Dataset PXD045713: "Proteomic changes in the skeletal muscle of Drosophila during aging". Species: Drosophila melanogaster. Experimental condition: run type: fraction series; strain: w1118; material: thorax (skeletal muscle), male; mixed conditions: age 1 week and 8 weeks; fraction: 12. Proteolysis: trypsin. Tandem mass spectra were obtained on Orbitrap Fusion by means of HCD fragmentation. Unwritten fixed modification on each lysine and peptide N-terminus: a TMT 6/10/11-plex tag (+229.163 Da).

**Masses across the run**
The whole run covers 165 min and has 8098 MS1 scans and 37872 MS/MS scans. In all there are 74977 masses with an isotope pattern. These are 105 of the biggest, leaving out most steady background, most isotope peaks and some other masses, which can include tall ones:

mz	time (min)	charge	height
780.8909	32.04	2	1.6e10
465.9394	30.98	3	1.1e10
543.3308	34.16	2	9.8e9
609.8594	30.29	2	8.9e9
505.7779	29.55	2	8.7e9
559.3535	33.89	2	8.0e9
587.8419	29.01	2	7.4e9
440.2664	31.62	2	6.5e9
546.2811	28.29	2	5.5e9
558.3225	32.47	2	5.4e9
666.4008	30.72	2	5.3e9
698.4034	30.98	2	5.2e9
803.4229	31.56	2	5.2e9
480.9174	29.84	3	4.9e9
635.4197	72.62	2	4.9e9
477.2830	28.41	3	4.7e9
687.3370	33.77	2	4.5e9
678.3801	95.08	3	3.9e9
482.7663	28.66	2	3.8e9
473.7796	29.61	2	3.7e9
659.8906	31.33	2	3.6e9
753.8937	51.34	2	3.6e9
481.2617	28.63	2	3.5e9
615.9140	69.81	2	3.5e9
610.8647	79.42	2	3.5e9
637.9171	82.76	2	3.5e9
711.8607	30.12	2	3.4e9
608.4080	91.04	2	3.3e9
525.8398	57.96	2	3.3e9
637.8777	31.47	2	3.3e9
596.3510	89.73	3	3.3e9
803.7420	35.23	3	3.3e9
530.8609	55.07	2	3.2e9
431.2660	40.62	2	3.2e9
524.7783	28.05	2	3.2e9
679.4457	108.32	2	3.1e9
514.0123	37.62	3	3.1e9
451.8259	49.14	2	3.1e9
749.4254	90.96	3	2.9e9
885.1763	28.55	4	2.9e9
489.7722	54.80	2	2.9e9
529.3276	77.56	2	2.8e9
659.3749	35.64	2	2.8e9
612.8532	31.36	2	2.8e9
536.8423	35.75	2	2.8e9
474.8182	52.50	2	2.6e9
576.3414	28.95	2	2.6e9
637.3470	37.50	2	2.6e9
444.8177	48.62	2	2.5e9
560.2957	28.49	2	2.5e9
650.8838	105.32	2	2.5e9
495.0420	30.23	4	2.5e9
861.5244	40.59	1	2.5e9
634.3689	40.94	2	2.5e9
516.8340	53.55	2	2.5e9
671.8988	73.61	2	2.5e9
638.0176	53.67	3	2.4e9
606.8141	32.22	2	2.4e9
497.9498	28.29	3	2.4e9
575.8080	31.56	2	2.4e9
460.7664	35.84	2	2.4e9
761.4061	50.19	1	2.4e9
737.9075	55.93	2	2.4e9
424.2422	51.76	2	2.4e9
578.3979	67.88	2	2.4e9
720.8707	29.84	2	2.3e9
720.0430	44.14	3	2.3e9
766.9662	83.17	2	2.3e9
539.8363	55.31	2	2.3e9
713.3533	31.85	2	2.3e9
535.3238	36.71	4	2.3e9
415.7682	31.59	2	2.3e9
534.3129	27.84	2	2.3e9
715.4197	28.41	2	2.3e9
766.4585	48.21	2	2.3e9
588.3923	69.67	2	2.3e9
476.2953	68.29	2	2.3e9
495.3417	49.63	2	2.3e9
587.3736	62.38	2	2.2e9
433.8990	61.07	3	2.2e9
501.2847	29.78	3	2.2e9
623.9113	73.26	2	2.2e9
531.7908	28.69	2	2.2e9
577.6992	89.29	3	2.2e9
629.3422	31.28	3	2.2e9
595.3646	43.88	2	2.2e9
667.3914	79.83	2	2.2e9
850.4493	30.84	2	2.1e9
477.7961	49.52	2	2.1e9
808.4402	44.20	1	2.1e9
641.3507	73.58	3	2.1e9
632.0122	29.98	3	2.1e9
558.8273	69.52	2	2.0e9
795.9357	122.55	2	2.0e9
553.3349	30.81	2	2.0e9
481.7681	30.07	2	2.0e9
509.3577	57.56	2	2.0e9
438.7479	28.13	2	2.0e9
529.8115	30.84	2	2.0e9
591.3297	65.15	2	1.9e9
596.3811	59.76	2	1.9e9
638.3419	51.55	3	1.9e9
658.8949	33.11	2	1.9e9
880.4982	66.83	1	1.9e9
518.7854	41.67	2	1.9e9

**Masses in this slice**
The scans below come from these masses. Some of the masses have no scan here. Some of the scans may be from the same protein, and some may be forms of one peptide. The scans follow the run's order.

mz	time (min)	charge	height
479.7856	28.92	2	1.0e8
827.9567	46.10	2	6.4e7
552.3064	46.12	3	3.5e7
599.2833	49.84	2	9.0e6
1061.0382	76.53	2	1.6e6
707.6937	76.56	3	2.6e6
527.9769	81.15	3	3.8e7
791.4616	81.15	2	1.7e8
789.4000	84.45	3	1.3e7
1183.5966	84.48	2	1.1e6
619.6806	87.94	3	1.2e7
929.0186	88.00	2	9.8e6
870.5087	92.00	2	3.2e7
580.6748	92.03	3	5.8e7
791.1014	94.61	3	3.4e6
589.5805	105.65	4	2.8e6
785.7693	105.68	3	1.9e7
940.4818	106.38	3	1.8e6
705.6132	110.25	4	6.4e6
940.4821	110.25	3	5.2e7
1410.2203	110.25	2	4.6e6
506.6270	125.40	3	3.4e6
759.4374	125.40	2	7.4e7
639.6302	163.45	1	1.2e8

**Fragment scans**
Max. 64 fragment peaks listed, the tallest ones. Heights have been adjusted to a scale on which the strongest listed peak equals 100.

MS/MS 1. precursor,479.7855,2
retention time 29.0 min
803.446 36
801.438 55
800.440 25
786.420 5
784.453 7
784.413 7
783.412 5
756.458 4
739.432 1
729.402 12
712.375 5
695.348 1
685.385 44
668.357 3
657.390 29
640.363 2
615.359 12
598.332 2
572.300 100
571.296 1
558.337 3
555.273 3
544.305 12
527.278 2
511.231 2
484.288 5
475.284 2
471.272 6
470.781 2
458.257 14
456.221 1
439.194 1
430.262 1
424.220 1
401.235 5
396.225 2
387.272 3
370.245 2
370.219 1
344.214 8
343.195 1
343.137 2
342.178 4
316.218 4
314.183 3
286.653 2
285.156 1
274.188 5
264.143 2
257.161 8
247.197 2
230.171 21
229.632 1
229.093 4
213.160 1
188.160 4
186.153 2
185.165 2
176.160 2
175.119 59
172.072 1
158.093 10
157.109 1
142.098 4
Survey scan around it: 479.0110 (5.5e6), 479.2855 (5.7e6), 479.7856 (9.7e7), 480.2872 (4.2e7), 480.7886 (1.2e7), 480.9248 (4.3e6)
Best hit: NGGNLVR
ID confidence: 0.99
Next best: none found
Source protein: 26-29kD-proteinase (CtsK1, Q9V3U6)
Peak identities:
175.119,y1+
274.188,y2+
387.272,y3+
558.337,y5+
615.359,y6+
344.214,b1+
401.235,b2+
458.257,b3+
572.300,b4+
685.385,b5+
784.453,b6+
157.109,y1-H2O+
158.093,y1-NH3+
257.161,y2-NH3+
370.245,y3-NH3+
484.288,y4-NH3+
598.332,y6-NH3+
555.273,b4-NH3+
668.357,b5-NH3+
316.218,a1+
430.262,a3+
544.305,a4+
657.390,a5+
756.458,a6+
470.781,prec-H2O++
471.272,prec-NH3++
172.072,internal-GN
185.165,internal-LV-CO
213.160,internal-LV
229.093,internal-GGN
285.156,internal-GNL
342.178,internal-GGNL
230.171,tag ion

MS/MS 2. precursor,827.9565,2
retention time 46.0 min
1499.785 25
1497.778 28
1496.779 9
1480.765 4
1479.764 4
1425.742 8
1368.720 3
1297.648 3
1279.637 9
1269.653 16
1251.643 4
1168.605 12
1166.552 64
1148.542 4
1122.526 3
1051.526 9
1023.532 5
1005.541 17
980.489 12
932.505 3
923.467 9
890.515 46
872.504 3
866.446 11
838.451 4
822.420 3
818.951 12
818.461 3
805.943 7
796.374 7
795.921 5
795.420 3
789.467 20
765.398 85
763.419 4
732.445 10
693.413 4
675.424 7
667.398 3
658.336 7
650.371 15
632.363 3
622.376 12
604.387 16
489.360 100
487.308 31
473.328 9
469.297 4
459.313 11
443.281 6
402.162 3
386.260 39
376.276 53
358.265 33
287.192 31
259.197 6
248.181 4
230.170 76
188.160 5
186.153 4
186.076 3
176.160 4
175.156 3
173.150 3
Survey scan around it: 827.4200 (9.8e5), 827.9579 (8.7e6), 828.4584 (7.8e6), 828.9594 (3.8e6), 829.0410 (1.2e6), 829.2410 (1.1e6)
Best hit: GVTYDTGGADIK
ID confidence: 0.99
Next best: none found
Source protein: Dipeptidase B, isoform A (Dip-B, Q9VFQ9)
Peak identities:
376.276,y1+
489.360,y2+
604.387,y3+
675.424,y4+
732.445,y5+
789.467,y6+
890.515,y7+
1005.541,y8+
1168.605,y9+
1269.653,y10+
1368.720,y11+
287.192,b1+
386.260,b2+
487.308,b3+
650.371,b4+
765.398,b5+
866.446,b6+
923.467,b7+
980.489,b8+
1051.526,b9+
1166.552,b10+
1279.637,b11+
872.504,y7-H2O+
1251.643,y10-H2O+
469.297,b3-H2O+
632.363,b4-H2O+
1148.542,b10-H2O+
259.197,a1+
358.265,a2+
459.313,a3+
622.376,a4+
838.451,a6+
1023.532,a9+
818.951,prec-H2O++
230.170,tag ion

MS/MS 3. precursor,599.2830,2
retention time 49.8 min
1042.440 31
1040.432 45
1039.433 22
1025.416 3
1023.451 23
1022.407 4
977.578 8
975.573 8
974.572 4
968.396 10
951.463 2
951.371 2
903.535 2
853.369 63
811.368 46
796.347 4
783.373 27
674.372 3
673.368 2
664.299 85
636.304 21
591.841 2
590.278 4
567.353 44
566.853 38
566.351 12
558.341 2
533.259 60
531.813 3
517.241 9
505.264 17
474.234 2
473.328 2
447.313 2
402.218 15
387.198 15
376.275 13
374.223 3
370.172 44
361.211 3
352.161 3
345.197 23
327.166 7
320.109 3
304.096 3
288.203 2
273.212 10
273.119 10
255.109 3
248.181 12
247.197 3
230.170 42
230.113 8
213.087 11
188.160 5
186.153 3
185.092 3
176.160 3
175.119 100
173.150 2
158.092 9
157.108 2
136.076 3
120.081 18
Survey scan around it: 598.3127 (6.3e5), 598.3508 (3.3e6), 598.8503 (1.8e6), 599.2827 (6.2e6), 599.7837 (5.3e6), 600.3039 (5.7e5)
Best hit: DGMMFPDR
ID confidence: 0.99
Next best: none found
Source protein: type I protein arginine methyltransferase (CG6554, C0MJ37)
Peak identities:
175.119,y1+
387.198,y3+
796.347,y6+
853.369,y7+
345.197,b1+
402.218,b2+
533.259,b3+
664.299,b4+
811.368,b5+
1023.451,b7+
157.108,y1-H2O+
158.092,y1-NH3+
273.119,y2-NH3+
370.172,y3-NH3+
517.241,y4-NH3+
374.223,a2+
505.264,a3+
636.304,a4+
783.373,a5+
590.278,prec-H2O++
185.092,internal-PD-CO
213.087,internal-PD
320.109,internal-GMM
120.081,immonium F
230.170,tag ion

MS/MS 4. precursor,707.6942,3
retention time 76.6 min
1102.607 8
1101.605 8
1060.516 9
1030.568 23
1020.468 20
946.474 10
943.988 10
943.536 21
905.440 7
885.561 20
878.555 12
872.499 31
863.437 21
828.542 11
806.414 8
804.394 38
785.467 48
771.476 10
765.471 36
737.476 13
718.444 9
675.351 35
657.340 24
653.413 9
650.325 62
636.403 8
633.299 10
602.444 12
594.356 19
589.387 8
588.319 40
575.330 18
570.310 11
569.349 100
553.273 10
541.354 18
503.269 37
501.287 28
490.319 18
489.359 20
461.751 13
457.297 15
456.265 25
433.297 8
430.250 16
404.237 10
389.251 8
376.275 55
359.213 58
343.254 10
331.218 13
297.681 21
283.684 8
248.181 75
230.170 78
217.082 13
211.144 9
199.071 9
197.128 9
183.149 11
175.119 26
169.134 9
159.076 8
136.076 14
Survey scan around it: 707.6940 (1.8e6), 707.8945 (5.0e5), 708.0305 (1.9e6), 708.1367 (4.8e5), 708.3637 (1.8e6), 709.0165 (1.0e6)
Best hit: EAASSETDASASPLWTLR
ID confidence: 0.99
Next best: none found
Source protein: Bifocal, isoform F (bif, M9PHA0)
Peak identities:
175.119,y1+
389.251,y3+
575.330,y4+
785.467,y6+
872.499,y7+
943.536,y8+
1030.568,y9+
1101.605,y10+
359.213,b1+
430.250,b2+
501.287,b3+
588.319,b4+
675.351,b5+
804.394,b6+
905.440,b7+
1020.468,b8+
570.310,b4-H2O+
657.340,b5-H2O+
331.218,a1+
230.170,tag ion
1102.607,y10+ isotope

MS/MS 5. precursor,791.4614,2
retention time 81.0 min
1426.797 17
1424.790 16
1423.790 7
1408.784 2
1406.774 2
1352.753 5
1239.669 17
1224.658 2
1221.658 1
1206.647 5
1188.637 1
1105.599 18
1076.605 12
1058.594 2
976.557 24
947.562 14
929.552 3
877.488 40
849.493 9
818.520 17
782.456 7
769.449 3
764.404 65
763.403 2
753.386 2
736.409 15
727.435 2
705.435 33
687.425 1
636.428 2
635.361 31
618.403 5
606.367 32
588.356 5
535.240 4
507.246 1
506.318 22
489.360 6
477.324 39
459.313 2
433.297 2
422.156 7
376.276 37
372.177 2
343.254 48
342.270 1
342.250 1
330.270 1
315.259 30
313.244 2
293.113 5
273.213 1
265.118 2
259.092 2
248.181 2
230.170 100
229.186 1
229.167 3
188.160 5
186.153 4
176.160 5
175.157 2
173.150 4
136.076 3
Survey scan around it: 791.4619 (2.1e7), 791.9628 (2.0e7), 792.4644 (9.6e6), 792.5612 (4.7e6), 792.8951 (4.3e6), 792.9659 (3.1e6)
Best hit: LYEEIVETK
ID confidence: 0.99
Next best: none found
Source protein: Cytochrome P450 9b2 (Cyp9b2, Q9V4I1)
Peak identities:
376.276,y1+
477.324,y2+
606.367,y3+
705.435,y4+
818.520,y5+
947.562,y6+
1076.605,y7+
1239.669,y8+
343.254,b1+
506.318,b2+
635.361,b3+
764.404,b4+
877.488,b5+
976.557,b6+
1105.599,b7+
1206.647,b8+
459.313,y2-H2O+
588.356,y3-H2O+
687.425,y4-H2O+
929.552,y6-H2O+
1058.594,y7-H2O+
1221.658,y8-H2O+
1188.637,b8-H2O+
315.259,a1+
736.409,a4+
849.493,a5+
782.456,prec-H2O++
259.092,internal-EE
265.118,internal-YE-CO
293.113,internal-YE
372.177,internal-EEI
422.156,internal-YEE
535.240,internal-YEEI
136.076,immonium Y
230.170,tag ion

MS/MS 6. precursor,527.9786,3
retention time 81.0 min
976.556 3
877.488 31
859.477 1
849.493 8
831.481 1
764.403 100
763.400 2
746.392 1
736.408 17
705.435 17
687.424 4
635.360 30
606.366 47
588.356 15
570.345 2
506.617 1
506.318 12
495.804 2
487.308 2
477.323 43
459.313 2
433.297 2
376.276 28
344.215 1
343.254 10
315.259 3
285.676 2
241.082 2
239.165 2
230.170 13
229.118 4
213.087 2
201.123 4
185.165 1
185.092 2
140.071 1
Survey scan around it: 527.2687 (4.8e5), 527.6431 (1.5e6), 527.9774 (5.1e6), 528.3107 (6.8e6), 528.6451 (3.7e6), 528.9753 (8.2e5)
Same neutral mass as scan 5, at another charge and at about the same time. Shared peaks include that scan's b3+, b4+, b5+, b6+, y1+, y2+, y3+ and y4+.
Best hit: LYEEIVETK
ID confidence: 0.99
Next best: none found
Source protein: Cytochrome P450 9b2 (Cyp9b2, Q9V4I1)
Peak identities:
376.276,y1+
477.323,y2+
239.165,y2++
606.366,y3+
705.435,y4+
343.254,b1+
506.318,b2+
635.360,b3+
764.403,b4+
877.488,b5+
976.556,b6+
459.313,y2-H2O+
588.356,y3-H2O+
687.424,y4-H2O+
344.215,y4-H2O++
746.392,b4-H2O+
859.477,b5-H2O+
315.259,a1+
736.408,a4+
849.493,a5+
201.123,internal-VE-CO
229.118,internal-VE
230.170,tag ion

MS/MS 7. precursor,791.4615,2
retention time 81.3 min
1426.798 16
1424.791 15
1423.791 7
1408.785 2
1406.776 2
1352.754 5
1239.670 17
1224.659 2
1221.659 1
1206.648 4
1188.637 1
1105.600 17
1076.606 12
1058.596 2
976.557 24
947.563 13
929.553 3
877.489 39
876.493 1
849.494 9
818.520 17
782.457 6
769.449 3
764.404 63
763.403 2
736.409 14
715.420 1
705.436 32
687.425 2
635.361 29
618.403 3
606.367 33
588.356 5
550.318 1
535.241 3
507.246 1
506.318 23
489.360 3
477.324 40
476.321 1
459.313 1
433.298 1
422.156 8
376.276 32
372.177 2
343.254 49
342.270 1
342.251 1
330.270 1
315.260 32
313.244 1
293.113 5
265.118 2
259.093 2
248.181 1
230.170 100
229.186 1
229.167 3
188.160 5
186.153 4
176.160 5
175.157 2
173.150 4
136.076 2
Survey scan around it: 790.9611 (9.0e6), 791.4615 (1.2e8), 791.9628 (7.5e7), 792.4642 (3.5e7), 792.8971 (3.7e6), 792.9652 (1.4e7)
The same precursor as scan 5 and at about the same time. Recurring here: scan 5's y1+, y2+, y3+, y4+, y5+, y6+, y7+ and y8+.
Best hit: LYEEIVETK
ID confidence: 0.99
Next best: none found
Source protein: Cytochrome P450 9b2 (Cyp9b2, Q9V4I1)
Peak identities:
376.276,y1+
477.324,y2+
606.367,y3+
705.436,y4+
818.520,y5+
947.563,y6+
1076.606,y7+
1239.670,y8+
343.254,b1+
506.318,b2+
635.361,b3+
764.404,b4+
877.489,b5+
976.557,b6+
1105.600,b7+
1206.648,b8+
459.313,y2-H2O+
588.356,y3-H2O+
687.425,y4-H2O+
929.553,y6-H2O+
1058.596,y7-H2O+
1221.659,y8-H2O+
1188.637,b8-H2O+
315.260,a1+
736.409,a4+
849.494,a5+
782.457,prec-H2O++
259.093,internal-EE
265.118,internal-YE-CO
293.113,internal-YE
372.177,internal-EEI
422.156,internal-YEE
535.241,internal-YEEI
136.076,immonium Y
230.170,tag ion

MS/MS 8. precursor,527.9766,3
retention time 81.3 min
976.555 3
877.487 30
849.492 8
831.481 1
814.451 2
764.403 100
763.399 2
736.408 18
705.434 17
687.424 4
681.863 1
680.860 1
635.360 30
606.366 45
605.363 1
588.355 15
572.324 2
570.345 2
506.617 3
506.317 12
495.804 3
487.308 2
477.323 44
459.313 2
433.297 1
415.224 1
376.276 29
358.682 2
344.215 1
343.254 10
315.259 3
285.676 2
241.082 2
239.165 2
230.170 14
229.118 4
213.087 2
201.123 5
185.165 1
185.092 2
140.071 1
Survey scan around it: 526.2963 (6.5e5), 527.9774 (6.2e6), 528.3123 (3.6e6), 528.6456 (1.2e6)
Same neutral mass as scan 5, at another charge and at about the same time. Recurring here: that scan's b3+, b4+, b5+, b6+, y1+, y2+, y3+ and y4+.
Best hit: LYEEIVETK
ID confidence: 0.99
Next best: none found
Source protein: Cytochrome P450 9b2 (Cyp9b2, Q9V4I1)
Peak identities:
376.276,y1+
477.323,y2+
239.165,y2++
606.366,y3+
705.434,y4+
343.254,b1+
506.317,b2+
635.360,b3+
764.403,b4+
877.487,b5+
976.555,b6+
459.313,y2-H2O+
588.355,y3-H2O+
687.424,y4-H2O+
344.215,y4-H2O++
315.259,a1+
736.408,a4+
849.492,a5+
201.123,internal-VE-CO
229.118,internal-VE
230.170,tag ion

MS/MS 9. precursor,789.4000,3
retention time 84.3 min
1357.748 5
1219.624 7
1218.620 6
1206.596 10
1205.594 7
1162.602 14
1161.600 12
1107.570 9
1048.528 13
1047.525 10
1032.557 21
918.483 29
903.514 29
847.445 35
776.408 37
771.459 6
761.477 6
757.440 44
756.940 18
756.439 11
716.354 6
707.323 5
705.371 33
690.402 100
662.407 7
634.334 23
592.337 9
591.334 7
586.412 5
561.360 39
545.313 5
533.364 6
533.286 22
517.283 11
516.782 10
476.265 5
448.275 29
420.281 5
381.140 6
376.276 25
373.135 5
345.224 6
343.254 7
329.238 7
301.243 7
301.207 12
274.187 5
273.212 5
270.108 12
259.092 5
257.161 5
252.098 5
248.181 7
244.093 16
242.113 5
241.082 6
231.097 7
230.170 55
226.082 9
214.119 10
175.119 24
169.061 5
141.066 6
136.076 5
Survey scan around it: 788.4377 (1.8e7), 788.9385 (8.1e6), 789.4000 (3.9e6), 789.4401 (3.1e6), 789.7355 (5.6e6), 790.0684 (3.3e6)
Best hit: AFIEVNEEGTEAAAATGMAVR
ID confidence: 0.99
Next best: none found
Source protein: Serpin 4 (Spn42Da, Q7K8Y5)
Peak identities:
175.119,y1+
274.187,y2+
345.224,y3+
476.265,y4+
533.286,y5+
634.334,y6+
705.371,y7+
776.408,y8+
847.445,y9+
918.483,y10+
1047.525,y11+
1205.594,y13+
301.207,b1+
448.275,b2+
561.360,b3+
690.402,b4+
903.514,b6+
1032.557,b7+
1161.600,b8+
1218.620,b9+
257.161,y2-NH3+
771.459,b5-H2O+
273.212,a1+
420.281,a2+
533.364,a3+
662.407,a4+
214.119,internal-VN
226.082,internal-NE-H2O
231.097,internal-TE
241.082,internal-EE-H2O
244.093,internal-NE
259.092,internal-EE
373.135,internal-NEE
230.170,tag ion
1048.528,y11+ isotope
1162.602,b8+ isotope
1219.624,b9+ isotope

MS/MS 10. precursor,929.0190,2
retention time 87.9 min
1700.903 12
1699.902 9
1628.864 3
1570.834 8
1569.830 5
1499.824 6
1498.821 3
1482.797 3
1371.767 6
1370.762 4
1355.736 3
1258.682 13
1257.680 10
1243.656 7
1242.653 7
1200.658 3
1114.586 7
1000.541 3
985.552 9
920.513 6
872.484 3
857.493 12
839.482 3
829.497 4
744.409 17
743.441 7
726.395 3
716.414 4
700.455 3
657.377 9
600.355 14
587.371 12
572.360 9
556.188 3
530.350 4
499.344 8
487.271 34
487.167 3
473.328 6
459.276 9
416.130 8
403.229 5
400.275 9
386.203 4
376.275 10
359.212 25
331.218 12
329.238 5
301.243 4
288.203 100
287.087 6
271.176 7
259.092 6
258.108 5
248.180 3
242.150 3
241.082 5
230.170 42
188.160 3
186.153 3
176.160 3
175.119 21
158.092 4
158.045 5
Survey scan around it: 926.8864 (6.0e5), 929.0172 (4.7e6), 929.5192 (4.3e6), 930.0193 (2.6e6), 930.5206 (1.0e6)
Best hit: EQIGSLQEQLVDLR
ID confidence: 0.99
Next best: none found
Source protein: Uncharacterized protein, isoform D (AAN09619, Q8IRM2)
Peak identities:
175.119,y1+
288.203,y2+
403.229,y3+
743.441,y6+
872.484,y7+
1000.541,y8+
1200.658,y10+
1257.680,y11+
1370.762,y12+
1498.821,y13+
359.212,b1+
487.271,b2+
600.355,b3+
657.377,b4+
744.409,b5+
857.493,b6+
985.552,b7+
1114.586,b8+
1242.653,b9+
1355.736,b10+
1569.830,b12+
158.092,y1-NH3+
271.176,y2-NH3+
386.203,y3-NH3+
726.395,b5-H2O+
839.482,b6-H2O+
331.218,a1+
459.276,a2+
572.360,a3+
716.414,a5+
829.497,a6+
242.150,internal-QI
258.108,internal-QE
230.170,tag ion
1243.656,b9+ isotope
1258.682,y11+ isotope
1371.767,y12+ isotope
1570.834,b12+ isotope

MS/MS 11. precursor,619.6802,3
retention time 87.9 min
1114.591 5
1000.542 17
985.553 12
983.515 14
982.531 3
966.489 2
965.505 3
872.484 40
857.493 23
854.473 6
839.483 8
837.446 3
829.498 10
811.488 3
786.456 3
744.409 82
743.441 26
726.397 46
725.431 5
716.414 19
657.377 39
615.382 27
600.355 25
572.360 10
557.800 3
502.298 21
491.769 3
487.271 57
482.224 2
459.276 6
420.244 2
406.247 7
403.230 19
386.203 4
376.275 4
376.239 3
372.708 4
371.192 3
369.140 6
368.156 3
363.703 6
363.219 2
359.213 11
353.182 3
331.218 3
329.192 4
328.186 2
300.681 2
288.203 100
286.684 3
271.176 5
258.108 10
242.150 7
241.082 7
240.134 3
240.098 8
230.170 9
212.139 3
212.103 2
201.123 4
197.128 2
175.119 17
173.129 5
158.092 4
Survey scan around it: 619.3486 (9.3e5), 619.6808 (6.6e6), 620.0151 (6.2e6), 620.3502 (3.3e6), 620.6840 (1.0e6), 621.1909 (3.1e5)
The same neutral mass as scan 10, at another charge and at about the same time. Shared peaks include scan 10's b7+, b8+, y1+, y2+, y3+, y6+, y7+ and y8+.
Best hit: EQIGSLQEQLVDLR
ID confidence: 0.99
Next best: none found
Source protein: Uncharacterized protein, isoform D (AAN09619, Q8IRM2)
Peak identities:
175.119,y1+
288.203,y2+
403.230,y3+
502.298,y4+
615.382,y5+
743.441,y6+
872.484,y7+
1000.542,y8+
359.213,b1+
487.271,b2+
600.355,b3+
657.377,b4+
744.409,b5+
857.493,b6+
985.553,b7+
1114.591,b8+
158.092,y1-NH3+
271.176,y2-NH3+
386.203,y3-NH3+
725.431,y6-H2O+
363.219,y6-H2O++
854.473,y7-H2O+
982.531,y8-H2O+
983.515,y8-NH3+
491.769,y8-H2O++
726.397,b5-H2O+
839.483,b6-H2O+
331.218,a1+
459.276,a2+
572.360,a3+
716.414,a5+
829.498,a6+
173.129,internal-SL-CO
201.123,internal-SL
240.098,internal-QE-H2O
242.150,internal-QI
258.108,internal-QE
328.186,internal-LVD
353.182,internal-LQE-H2O
371.192,internal-LQE
230.170,tag ion

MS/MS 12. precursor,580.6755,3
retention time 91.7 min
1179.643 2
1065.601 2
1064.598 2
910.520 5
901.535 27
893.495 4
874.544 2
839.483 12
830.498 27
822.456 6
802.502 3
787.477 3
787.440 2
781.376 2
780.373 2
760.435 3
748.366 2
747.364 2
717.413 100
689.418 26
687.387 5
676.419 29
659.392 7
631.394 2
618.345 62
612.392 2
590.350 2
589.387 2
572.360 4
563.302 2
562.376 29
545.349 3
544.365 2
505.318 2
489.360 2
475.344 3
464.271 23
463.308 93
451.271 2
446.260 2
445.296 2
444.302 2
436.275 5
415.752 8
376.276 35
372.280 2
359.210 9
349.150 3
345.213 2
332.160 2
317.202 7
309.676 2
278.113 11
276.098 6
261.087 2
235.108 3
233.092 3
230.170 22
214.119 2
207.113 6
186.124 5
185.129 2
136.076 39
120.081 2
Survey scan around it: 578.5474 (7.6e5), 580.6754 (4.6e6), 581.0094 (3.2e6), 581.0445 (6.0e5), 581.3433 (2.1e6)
Best hit: SFPGVLAYNVSK
ID confidence: 0.99
Next best: none found
Source protein: RE01652p (Dmel\CG12171, Q9VNF3)
Peak identities:
376.276,y1+
463.308,y2+
562.376,y3+
676.419,y4+
839.483,y5+
910.520,y6+
590.350,y9++
317.202,b1+
464.271,b2+
618.345,b4+
717.413,b5+
830.498,b6+
901.535,b7+
1064.598,b8+
445.296,y2-H2O+
544.365,y3-H2O+
545.349,y3-NH3+
659.392,y4-NH3+
822.456,y5-NH3+
893.495,y6-NH3+
446.260,b2-H2O+
436.275,a2+
689.418,a5+
802.502,a6+
185.129,internal-LA
186.124,internal-NV-CO
207.113,internal-AY-CO
214.119,internal-NV
235.108,internal-AY
278.113,internal-YN
349.150,internal-AYN
120.081,immonium F
136.076,immonium Y
230.170,tag ion
1065.601,b8+ isotope

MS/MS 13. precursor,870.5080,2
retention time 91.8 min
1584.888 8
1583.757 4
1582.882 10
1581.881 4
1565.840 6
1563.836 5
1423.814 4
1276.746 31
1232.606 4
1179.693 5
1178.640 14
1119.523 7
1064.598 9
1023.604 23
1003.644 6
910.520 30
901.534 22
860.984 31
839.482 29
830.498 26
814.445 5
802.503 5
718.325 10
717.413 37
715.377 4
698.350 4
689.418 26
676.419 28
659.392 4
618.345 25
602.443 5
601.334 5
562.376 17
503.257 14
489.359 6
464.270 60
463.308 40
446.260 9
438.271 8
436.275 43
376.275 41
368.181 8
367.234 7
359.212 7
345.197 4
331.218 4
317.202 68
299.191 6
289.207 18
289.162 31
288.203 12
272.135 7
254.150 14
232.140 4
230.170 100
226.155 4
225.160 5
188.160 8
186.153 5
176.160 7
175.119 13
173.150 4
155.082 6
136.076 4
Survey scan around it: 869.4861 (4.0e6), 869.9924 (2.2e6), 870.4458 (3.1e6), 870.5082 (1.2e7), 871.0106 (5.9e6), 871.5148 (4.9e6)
Same neutral mass as scan 12, in a different charge state and at about the same time. Recurring here: that scan's b7+, b8+, y1+, y2+, y3+, y4+, y5+ and y6+.
Best hit: SFPGVLAYNVSK
ID confidence: 0.99
Next best: none found
Source protein: RE01652p (Dmel\CG12171, Q9VNF3)
Peak identities:
376.275,y1+
463.308,y2+
562.376,y3+
676.419,y4+
839.482,y5+
910.520,y6+
1023.604,y7+
1179.693,y9+
1276.746,y10+
1423.814,y11+
317.202,b1+
464.270,b2+
618.345,b4+
717.413,b5+
830.498,b6+
901.534,b7+
1064.598,b8+
1178.640,b9+
659.392,y4-NH3+
446.260,b2-H2O+
289.207,a1+
436.275,a2+
689.418,a5+
802.503,a6+
155.082,internal-PG
254.150,internal-PGV
367.234,internal-PGVL
438.271,internal-PGVLA
601.334,internal-PGVLAY
136.076,immonium Y
230.170,tag ion

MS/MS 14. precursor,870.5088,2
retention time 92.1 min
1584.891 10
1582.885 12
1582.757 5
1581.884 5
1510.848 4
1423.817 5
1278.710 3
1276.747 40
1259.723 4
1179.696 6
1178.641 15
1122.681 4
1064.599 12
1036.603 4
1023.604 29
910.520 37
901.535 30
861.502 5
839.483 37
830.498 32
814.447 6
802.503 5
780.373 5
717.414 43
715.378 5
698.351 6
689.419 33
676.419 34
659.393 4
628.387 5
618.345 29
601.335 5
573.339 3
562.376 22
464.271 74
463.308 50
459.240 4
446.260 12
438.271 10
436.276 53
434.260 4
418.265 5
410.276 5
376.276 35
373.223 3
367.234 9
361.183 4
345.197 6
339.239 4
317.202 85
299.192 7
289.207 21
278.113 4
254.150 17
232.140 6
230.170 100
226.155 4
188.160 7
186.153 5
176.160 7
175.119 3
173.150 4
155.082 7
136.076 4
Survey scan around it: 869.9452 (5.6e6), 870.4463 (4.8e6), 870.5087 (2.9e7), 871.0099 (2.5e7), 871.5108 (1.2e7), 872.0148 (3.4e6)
The same precursor as scan 13 and at about the same time. Shared peaks include scan 13's y3+, y4+, y5+, y6+, y7+, y9+, y10+ and y11+.
Best hit: SFPGVLAYNVSK
ID confidence: 0.99
Next best: none found
Source protein: RE01652p (Dmel\CG12171, Q9VNF3)
Peak identities:
376.276,y1+
463.308,y2+
562.376,y3+
676.419,y4+
839.483,y5+
910.520,y6+
1023.604,y7+
1122.681,y8+
1179.696,y9+
1276.747,y10+
1423.817,y11+
317.202,b1+
464.271,b2+
618.345,b4+
717.414,b5+
830.498,b6+
901.535,b7+
1064.599,b8+
1178.641,b9+
659.393,y4-NH3+
446.260,b2-H2O+
289.207,a1+
436.276,a2+
689.419,a5+
802.503,a6+
1036.603,a8+
861.502,prec-H2O++
155.082,internal-PG
254.150,internal-PGV
278.113,internal-YN
367.234,internal-PGVL
438.271,internal-PGVLA
601.335,internal-PGVLAY
136.076,immonium Y
230.170,tag ion

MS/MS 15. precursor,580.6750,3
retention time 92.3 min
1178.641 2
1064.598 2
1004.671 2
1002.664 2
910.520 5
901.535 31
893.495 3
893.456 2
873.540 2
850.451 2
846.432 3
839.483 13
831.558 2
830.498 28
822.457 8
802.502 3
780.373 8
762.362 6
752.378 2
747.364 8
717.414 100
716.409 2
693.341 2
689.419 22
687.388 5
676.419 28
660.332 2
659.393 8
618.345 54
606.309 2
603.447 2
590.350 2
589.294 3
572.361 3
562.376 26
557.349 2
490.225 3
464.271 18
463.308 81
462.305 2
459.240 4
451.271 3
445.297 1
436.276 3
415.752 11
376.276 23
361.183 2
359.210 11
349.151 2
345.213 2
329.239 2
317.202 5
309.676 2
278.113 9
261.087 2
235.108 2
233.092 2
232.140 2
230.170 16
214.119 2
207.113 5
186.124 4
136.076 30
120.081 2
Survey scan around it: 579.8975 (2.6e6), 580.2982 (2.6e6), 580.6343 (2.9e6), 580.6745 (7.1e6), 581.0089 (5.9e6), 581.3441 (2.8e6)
The same neutral mass as scan 14, in a different charge state and at about the same time. Shared peaks include that scan's b8+, b9+, y1+, y2+, y3+, y4+, y5+ and y6+.
Best hit: SFPGVLAYNVSK
ID confidence: 0.99
Next best: none found
Source protein: RE01652p (Dmel\CG12171, Q9VNF3)
Peak identities:
376.276,y1+
463.308,y2+
562.376,y3+
676.419,y4+
839.483,y5+
910.520,y6+
590.350,y9++
317.202,b1+
464.271,b2+
618.345,b4+
717.414,b5+
830.498,b6+
901.535,b7+
1064.598,b8+
1178.641,b9+
445.297,y2-H2O+
659.393,y4-NH3+
822.457,y5-NH3+
893.495,y6-NH3+
436.276,a2+
689.419,a5+
802.502,a6+
873.540,a7+
186.124,internal-NV-CO
207.113,internal-AY-CO
214.119,internal-NV
235.108,internal-AY
278.113,internal-YN
349.151,internal-AYN
120.081,immonium F
136.076,immonium Y
230.170,tag ion

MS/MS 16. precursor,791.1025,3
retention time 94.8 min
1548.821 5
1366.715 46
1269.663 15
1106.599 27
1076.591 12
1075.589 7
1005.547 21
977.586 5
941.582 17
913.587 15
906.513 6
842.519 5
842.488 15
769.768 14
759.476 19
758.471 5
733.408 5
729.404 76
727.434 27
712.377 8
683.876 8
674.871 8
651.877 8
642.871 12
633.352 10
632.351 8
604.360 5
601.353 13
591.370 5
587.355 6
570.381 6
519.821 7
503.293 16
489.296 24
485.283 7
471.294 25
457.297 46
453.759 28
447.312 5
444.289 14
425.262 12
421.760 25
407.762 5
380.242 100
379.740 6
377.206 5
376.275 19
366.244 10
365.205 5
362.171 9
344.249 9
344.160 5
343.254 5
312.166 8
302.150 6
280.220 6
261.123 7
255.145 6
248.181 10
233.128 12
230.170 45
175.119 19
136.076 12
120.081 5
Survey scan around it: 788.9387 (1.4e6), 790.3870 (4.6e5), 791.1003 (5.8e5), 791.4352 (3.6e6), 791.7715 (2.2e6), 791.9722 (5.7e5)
Best hit: KGDM[Oxidation]VPYTYLPFGVGPR
ID confidence: 0.99
Next best: none found
Source protein: Cytochrome P450 9b2 (Cyp9b2, Q9V4I1)
Peak identities:
175.119,y1+
485.283,y5+
632.351,y6+
729.404,y7+
365.205,y7++
842.488,y8+
1005.547,y9+
1106.599,y10+
1269.663,y11+
1366.715,y12+
759.476,b3+
380.242,b3++
906.513,b4+
453.759,b4++
503.293,b5++
633.352,b7++
683.876,b8++
255.145,y2-NH3+
312.166,y3-NH3+
712.377,y7-NH3+
1548.821,y14-CH4SO+
842.519,b4-CH4SO+
941.582,b5-CH4SO+
674.871,b8-H2O++
769.768,prec-CH4SO+++
233.128,internal-PY-CO
261.123,internal-PY
302.150,internal-PFG
344.160,internal-PYT-H2O
362.171,internal-PYT
120.081,immonium F
136.076,immonium Y
230.170,tag ion

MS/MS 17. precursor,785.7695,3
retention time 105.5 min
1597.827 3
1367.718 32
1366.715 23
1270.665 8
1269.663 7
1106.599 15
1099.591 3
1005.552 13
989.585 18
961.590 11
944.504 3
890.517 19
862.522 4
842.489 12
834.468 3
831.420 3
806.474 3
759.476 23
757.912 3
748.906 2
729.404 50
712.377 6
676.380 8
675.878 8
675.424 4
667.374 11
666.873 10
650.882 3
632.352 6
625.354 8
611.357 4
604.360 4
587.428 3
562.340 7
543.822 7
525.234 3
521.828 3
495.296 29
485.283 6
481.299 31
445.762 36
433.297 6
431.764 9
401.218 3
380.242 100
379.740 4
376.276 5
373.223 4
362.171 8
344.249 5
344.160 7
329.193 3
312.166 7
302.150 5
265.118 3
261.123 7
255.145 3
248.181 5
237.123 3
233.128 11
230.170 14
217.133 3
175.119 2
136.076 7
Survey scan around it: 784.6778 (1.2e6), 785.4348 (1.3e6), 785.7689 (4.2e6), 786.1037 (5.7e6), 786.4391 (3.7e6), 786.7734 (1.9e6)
Against scan 16, the neutral mass is about 16.00 Da lighter. Recurring here: that scan's y5+, y6+, y7+, y8+, y9+, y10+, y11+ and y12+. Moved by the same mass, divided by the ion's charge: that scan's b4+ to 890.517, b4++ to 445.762, b5++ to 495.296, b7++ to 625.354, b8++ to 675.878.
Best hit: KGDMVPYTYLPFGVGPR
ID confidence: 0.99
Next best: none found
Source protein: Cytochrome P450 9b2 (Cyp9b2, Q9V4I1)
Peak identities:
175.119,y1+
329.193,y3+
485.283,y5+
632.352,y6+
729.404,y7+
842.489,y8+
1005.552,y9+
1106.599,y10+
1269.663,y11+
1366.715,y12+
587.428,b1+
759.476,b3+
380.242,b3++
890.517,b4+
445.762,b4++
989.585,b5+
495.296,b5++
543.822,b6++
625.354,b7++
675.878,b8++
255.145,y2-NH3+
312.166,y3-NH3+
712.377,y7-NH3+
666.873,b8-H2O++
862.522,a4+
961.590,a5+
233.128,internal-PY-CO
237.123,internal-YT-CO
261.123,internal-PY
265.118,internal-YT
302.150,internal-PFG
344.160,internal-PYT-H2O
362.171,internal-PYT
401.218,internal-PFGV
525.234,internal-PYTY
136.076,immonium Y
230.170,tag ion
667.374,b8-H2O++ isotope
676.380,b8++ isotope
1270.665,y11+ isotope
1367.718,y12+ isotope

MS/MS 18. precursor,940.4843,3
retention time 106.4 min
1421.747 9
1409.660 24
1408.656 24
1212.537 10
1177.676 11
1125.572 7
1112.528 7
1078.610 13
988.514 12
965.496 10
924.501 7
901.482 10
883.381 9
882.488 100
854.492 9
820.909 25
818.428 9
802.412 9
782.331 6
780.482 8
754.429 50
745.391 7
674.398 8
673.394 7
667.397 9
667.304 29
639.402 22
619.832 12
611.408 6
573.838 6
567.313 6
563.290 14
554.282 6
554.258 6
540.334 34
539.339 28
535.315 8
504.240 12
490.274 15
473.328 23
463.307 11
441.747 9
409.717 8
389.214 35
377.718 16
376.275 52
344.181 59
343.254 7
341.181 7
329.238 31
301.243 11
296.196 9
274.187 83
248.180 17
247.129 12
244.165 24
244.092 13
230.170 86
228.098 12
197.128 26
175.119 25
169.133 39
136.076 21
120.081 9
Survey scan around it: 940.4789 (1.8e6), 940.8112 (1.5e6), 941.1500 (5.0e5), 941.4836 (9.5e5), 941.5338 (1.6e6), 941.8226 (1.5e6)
Best hit: VPNVDQPVVYAPVSELTDYDDVR
ID confidence: 0.99
Next best: none found
Source protein: Dipeptidase B, isoform A (Dip-B, Q9VFQ9)
Peak identities:
175.119,y1+
274.187,y2+
389.214,y3+
504.240,y4+
667.304,y5+
782.331,y6+
883.381,y7+
1212.537,y10+
1408.656,y12+
329.238,b1+
540.334,b3+
639.402,b4+
754.429,b5+
882.488,b6+
1078.610,b8+
1177.676,b9+
301.243,a1+
611.408,a4+
854.492,a6+
169.133,internal-PV-CO
197.128,internal-PV
244.092,internal-DQ
296.196,internal-PVV
344.181,internal-ELT
554.258,internal-PNVDQ
136.076,immonium Y
230.170,tag ion
1409.660,y12+ isotope

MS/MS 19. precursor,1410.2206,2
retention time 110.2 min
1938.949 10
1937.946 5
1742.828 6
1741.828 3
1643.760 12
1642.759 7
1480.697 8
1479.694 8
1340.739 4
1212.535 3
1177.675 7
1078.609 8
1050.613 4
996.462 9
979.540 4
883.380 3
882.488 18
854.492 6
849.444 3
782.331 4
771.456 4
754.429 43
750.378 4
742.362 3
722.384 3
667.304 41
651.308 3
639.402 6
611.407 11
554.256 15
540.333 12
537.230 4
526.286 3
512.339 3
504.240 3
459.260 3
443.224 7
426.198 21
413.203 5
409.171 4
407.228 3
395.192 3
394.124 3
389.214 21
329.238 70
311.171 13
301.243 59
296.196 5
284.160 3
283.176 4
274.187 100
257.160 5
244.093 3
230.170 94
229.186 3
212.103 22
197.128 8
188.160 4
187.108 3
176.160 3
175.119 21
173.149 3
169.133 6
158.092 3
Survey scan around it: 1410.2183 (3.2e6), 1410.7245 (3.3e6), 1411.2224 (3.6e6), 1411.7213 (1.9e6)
The same neutral mass as scan 18, in a different charge state, but 4 min later. Shared peaks include scan 18's y1+, y2+, y3+, y4+, y5+, y6+, y7+ and y10+.
Best hit: VPNVDQPVVYAPVSELTDYDDVR
ID confidence: 0.99
Next best: none found
Source protein: Dipeptidase B, isoform A (Dip-B, Q9VFQ9)
Peak identities:
175.119,y1+
274.187,y2+
389.214,y3+
504.240,y4+
667.304,y5+
782.331,y6+
883.380,y7+
996.462,y8+
1212.535,y10+
1479.694,y13+
1642.759,y14+
1741.828,y15+
1937.946,y17+
329.238,b1+
540.333,b3+
639.402,b4+
754.429,b5+
882.488,b6+
979.540,b7+
1078.609,b8+
1177.675,b9+
1340.739,b10+
158.092,y1-NH3+
257.160,y2-NH3+
301.243,a1+
512.339,a3+
611.407,a4+
854.492,a6+
1050.613,a8+
169.133,internal-PV-CO
187.108,internal-VS
197.128,internal-PV
212.103,internal-PN
244.093,internal-DQ
284.160,internal-PVS
296.196,internal-PVV
311.171,internal-PNV
394.124,internal-DYD
413.203,internal-PVSE
426.198,internal-PNVD
459.260,internal-PVVY
526.286,internal-PVSEL
554.256,internal-PNVDQ
651.308,internal-PNVDQP
230.170,tag ion
1480.697,y13+ isotope
1643.760,y14+ isotope
1742.828,y15+ isotope
1938.949,y17+ isotope

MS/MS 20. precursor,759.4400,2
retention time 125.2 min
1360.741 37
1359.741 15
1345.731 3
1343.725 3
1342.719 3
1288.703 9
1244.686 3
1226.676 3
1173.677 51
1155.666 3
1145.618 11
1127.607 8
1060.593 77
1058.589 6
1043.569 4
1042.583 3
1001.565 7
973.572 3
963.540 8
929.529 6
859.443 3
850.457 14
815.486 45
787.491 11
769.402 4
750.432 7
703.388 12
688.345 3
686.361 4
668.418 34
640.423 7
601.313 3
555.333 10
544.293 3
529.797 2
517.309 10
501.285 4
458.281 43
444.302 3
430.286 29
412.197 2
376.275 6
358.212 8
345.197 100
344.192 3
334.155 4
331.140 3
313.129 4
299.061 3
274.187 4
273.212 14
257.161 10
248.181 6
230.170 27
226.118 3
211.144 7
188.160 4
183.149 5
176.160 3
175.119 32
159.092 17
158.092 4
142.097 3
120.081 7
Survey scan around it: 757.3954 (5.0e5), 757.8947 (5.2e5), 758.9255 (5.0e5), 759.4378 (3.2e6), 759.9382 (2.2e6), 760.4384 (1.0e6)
Best hit: DLPLFWGSVVR
ID confidence: 0.99
Next best: none found
Source protein: Serpin 4 (Spn42Da, Q7K8Y5)
Peak identities:
175.119,y1+
274.187,y2+
517.309,y5+
703.388,y6+
850.457,y7+
963.540,y8+
1060.593,y9+
1173.677,y10+
345.197,b1+
458.281,b2+
555.333,b3+
668.418,b4+
815.486,b5+
1001.565,b6+
1058.589,b7+
1145.618,b8+
1244.686,b9+
158.092,y1-NH3+
257.161,y2-NH3+
686.361,y6-NH3+
1042.583,y9-H2O+
1043.569,y9-NH3+
1155.666,y10-H2O+
1127.607,b8-H2O+
1226.676,b9-H2O+
430.286,a2+
640.423,a4+
787.491,a5+
973.572,a6+
750.432,prec-H2O++
183.149,internal-LP-CO
211.144,internal-LP
313.129,internal-WGS-H2O
331.140,internal-WGS
334.155,internal-FW
358.212,internal-PLF
544.293,internal-PLFW
601.313,internal-PLFWG
688.345,internal-PLFWGS
120.081,immonium F
159.092,immonium W
230.170,tag ion

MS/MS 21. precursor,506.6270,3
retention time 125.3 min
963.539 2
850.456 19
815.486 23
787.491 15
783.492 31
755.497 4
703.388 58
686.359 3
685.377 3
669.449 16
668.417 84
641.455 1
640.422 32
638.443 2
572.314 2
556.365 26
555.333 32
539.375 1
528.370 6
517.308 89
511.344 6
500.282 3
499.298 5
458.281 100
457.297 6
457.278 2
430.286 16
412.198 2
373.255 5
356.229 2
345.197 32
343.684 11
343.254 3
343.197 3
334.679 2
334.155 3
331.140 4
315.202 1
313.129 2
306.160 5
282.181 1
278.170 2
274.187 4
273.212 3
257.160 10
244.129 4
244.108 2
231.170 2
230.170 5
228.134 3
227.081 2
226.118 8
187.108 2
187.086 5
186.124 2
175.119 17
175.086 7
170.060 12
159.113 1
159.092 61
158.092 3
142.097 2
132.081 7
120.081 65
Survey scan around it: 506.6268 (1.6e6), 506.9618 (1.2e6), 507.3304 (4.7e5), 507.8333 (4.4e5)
Same neutral mass as scan 20, at another charge and at about the same time. Recurring here: that scan's b4+, b5+, y1+, y2+, y5+, y6+, y7+ and y8+.
Best hit: DLPLFWGSVVR
ID confidence: 0.99
Next best: none found
Source protein: Serpin 4 (Spn42Da, Q7K8Y5)
Peak identities:
175.119,y1+
274.187,y2+
373.255,y3+
517.308,y5+
703.388,y6+
850.456,y7+
963.539,y8+
345.197,b1+
458.281,b2+
555.333,b3+
668.417,b4+
815.486,b5+
158.092,y1-NH3+
257.160,y2-NH3+
356.229,y3-NH3+
499.298,y5-H2O+
500.282,y5-NH3+
685.377,y6-H2O+
686.359,y6-NH3+
343.684,y6-NH3++
430.286,a2+
640.422,a4+
787.491,a5+
159.113,internal-SV-CO
187.108,internal-SV
226.118,internal-GSV-H2O
244.108,internal-WG
244.129,internal-GSV
306.160,internal-FW-CO
313.129,internal-WGS-H2O
331.140,internal-WGS
334.155,internal-FW
343.197,internal-GSVV
120.081,immonium F
159.092,immonium W
230.170,tag ion

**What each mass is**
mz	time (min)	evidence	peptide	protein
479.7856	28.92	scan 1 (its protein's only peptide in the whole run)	NGGNLVR	CtsK1 (rests on one peptide)
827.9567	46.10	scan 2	GVTYDTGGADIK	Dip-B
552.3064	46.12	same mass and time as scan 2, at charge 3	GVTYDTGGADIK	Dip-B
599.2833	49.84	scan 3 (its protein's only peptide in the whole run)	DGMMFPDR	type I protein arginine methyltransferase (C0MJ37) (rests on one peptide)
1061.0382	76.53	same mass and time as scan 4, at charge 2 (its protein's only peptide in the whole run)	EAASSETDASASPLWTLR	bif (rests on one peptide)
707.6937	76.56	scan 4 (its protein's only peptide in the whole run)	EAASSETDASASPLWTLR	bif (rests on one peptide)
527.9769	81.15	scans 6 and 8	LYEEIVETK	Cyp9b2
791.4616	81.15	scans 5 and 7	LYEEIVETK	Cyp9b2
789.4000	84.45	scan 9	AFIEVNEEGTEAAAATGMAVR	Spn42Da
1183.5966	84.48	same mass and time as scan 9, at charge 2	AFIEVNEEGTEAAAATGMAVR	Spn42Da
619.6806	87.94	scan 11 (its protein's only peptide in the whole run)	EQIGSLQEQLVDLR	Uncharacterized protein, isoform D (Q8IRM2) (rests on one peptide)
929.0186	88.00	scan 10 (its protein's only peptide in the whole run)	EQIGSLQEQLVDLR	Uncharacterized protein, isoform D (Q8IRM2) (rests on one peptide)
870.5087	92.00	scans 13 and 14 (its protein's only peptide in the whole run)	SFPGVLAYNVSK	RE01652p (Q9VNF3) (rests on one peptide)
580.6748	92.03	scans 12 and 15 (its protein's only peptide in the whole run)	SFPGVLAYNVSK	RE01652p (Q9VNF3) (rests on one peptide)
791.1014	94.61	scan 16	KGDM[Oxidation]VPYTYLPFGVGPR	Cyp9b2
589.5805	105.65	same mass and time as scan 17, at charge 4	KGDMVPYTYLPFGVGPR	Cyp9b2
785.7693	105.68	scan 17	KGDMVPYTYLPFGVGPR	Cyp9b2
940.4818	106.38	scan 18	VPNVDQPVVYAPVSELTDYDDVR	Dip-B
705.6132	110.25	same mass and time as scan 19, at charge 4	VPNVDQPVVYAPVSELTDYDDVR	Dip-B
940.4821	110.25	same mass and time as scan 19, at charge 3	VPNVDQPVVYAPVSELTDYDDVR	Dip-B
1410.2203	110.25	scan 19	VPNVDQPVVYAPVSELTDYDDVR	Dip-B
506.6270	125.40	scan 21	DLPLFWGSVVR	Spn42Da
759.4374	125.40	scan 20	DLPLFWGSVVR	Spn42Da
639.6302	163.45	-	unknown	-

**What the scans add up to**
- Scans 2, 18 and 19: 2 peptides of Dipeptidase B, isoform A (Dip-B, Q9VFQ9). These scans cover residues 60-82 and 257-268 of its 508 residues.
- Scans 5, 6, 7, 8, 16 and 17: 2 peptides of Cytochrome P450 9b2 (Cyp9b2, Q9V4I1). These scans cover residues 330-338 and 431-447 of its 505 residues.
- Scans 9, 20 and 21: 2 peptides of Serpin 4 (Spn42Da, Q7K8Y5). These scans cover residues 351-371 and 400-410 of its 424 residues.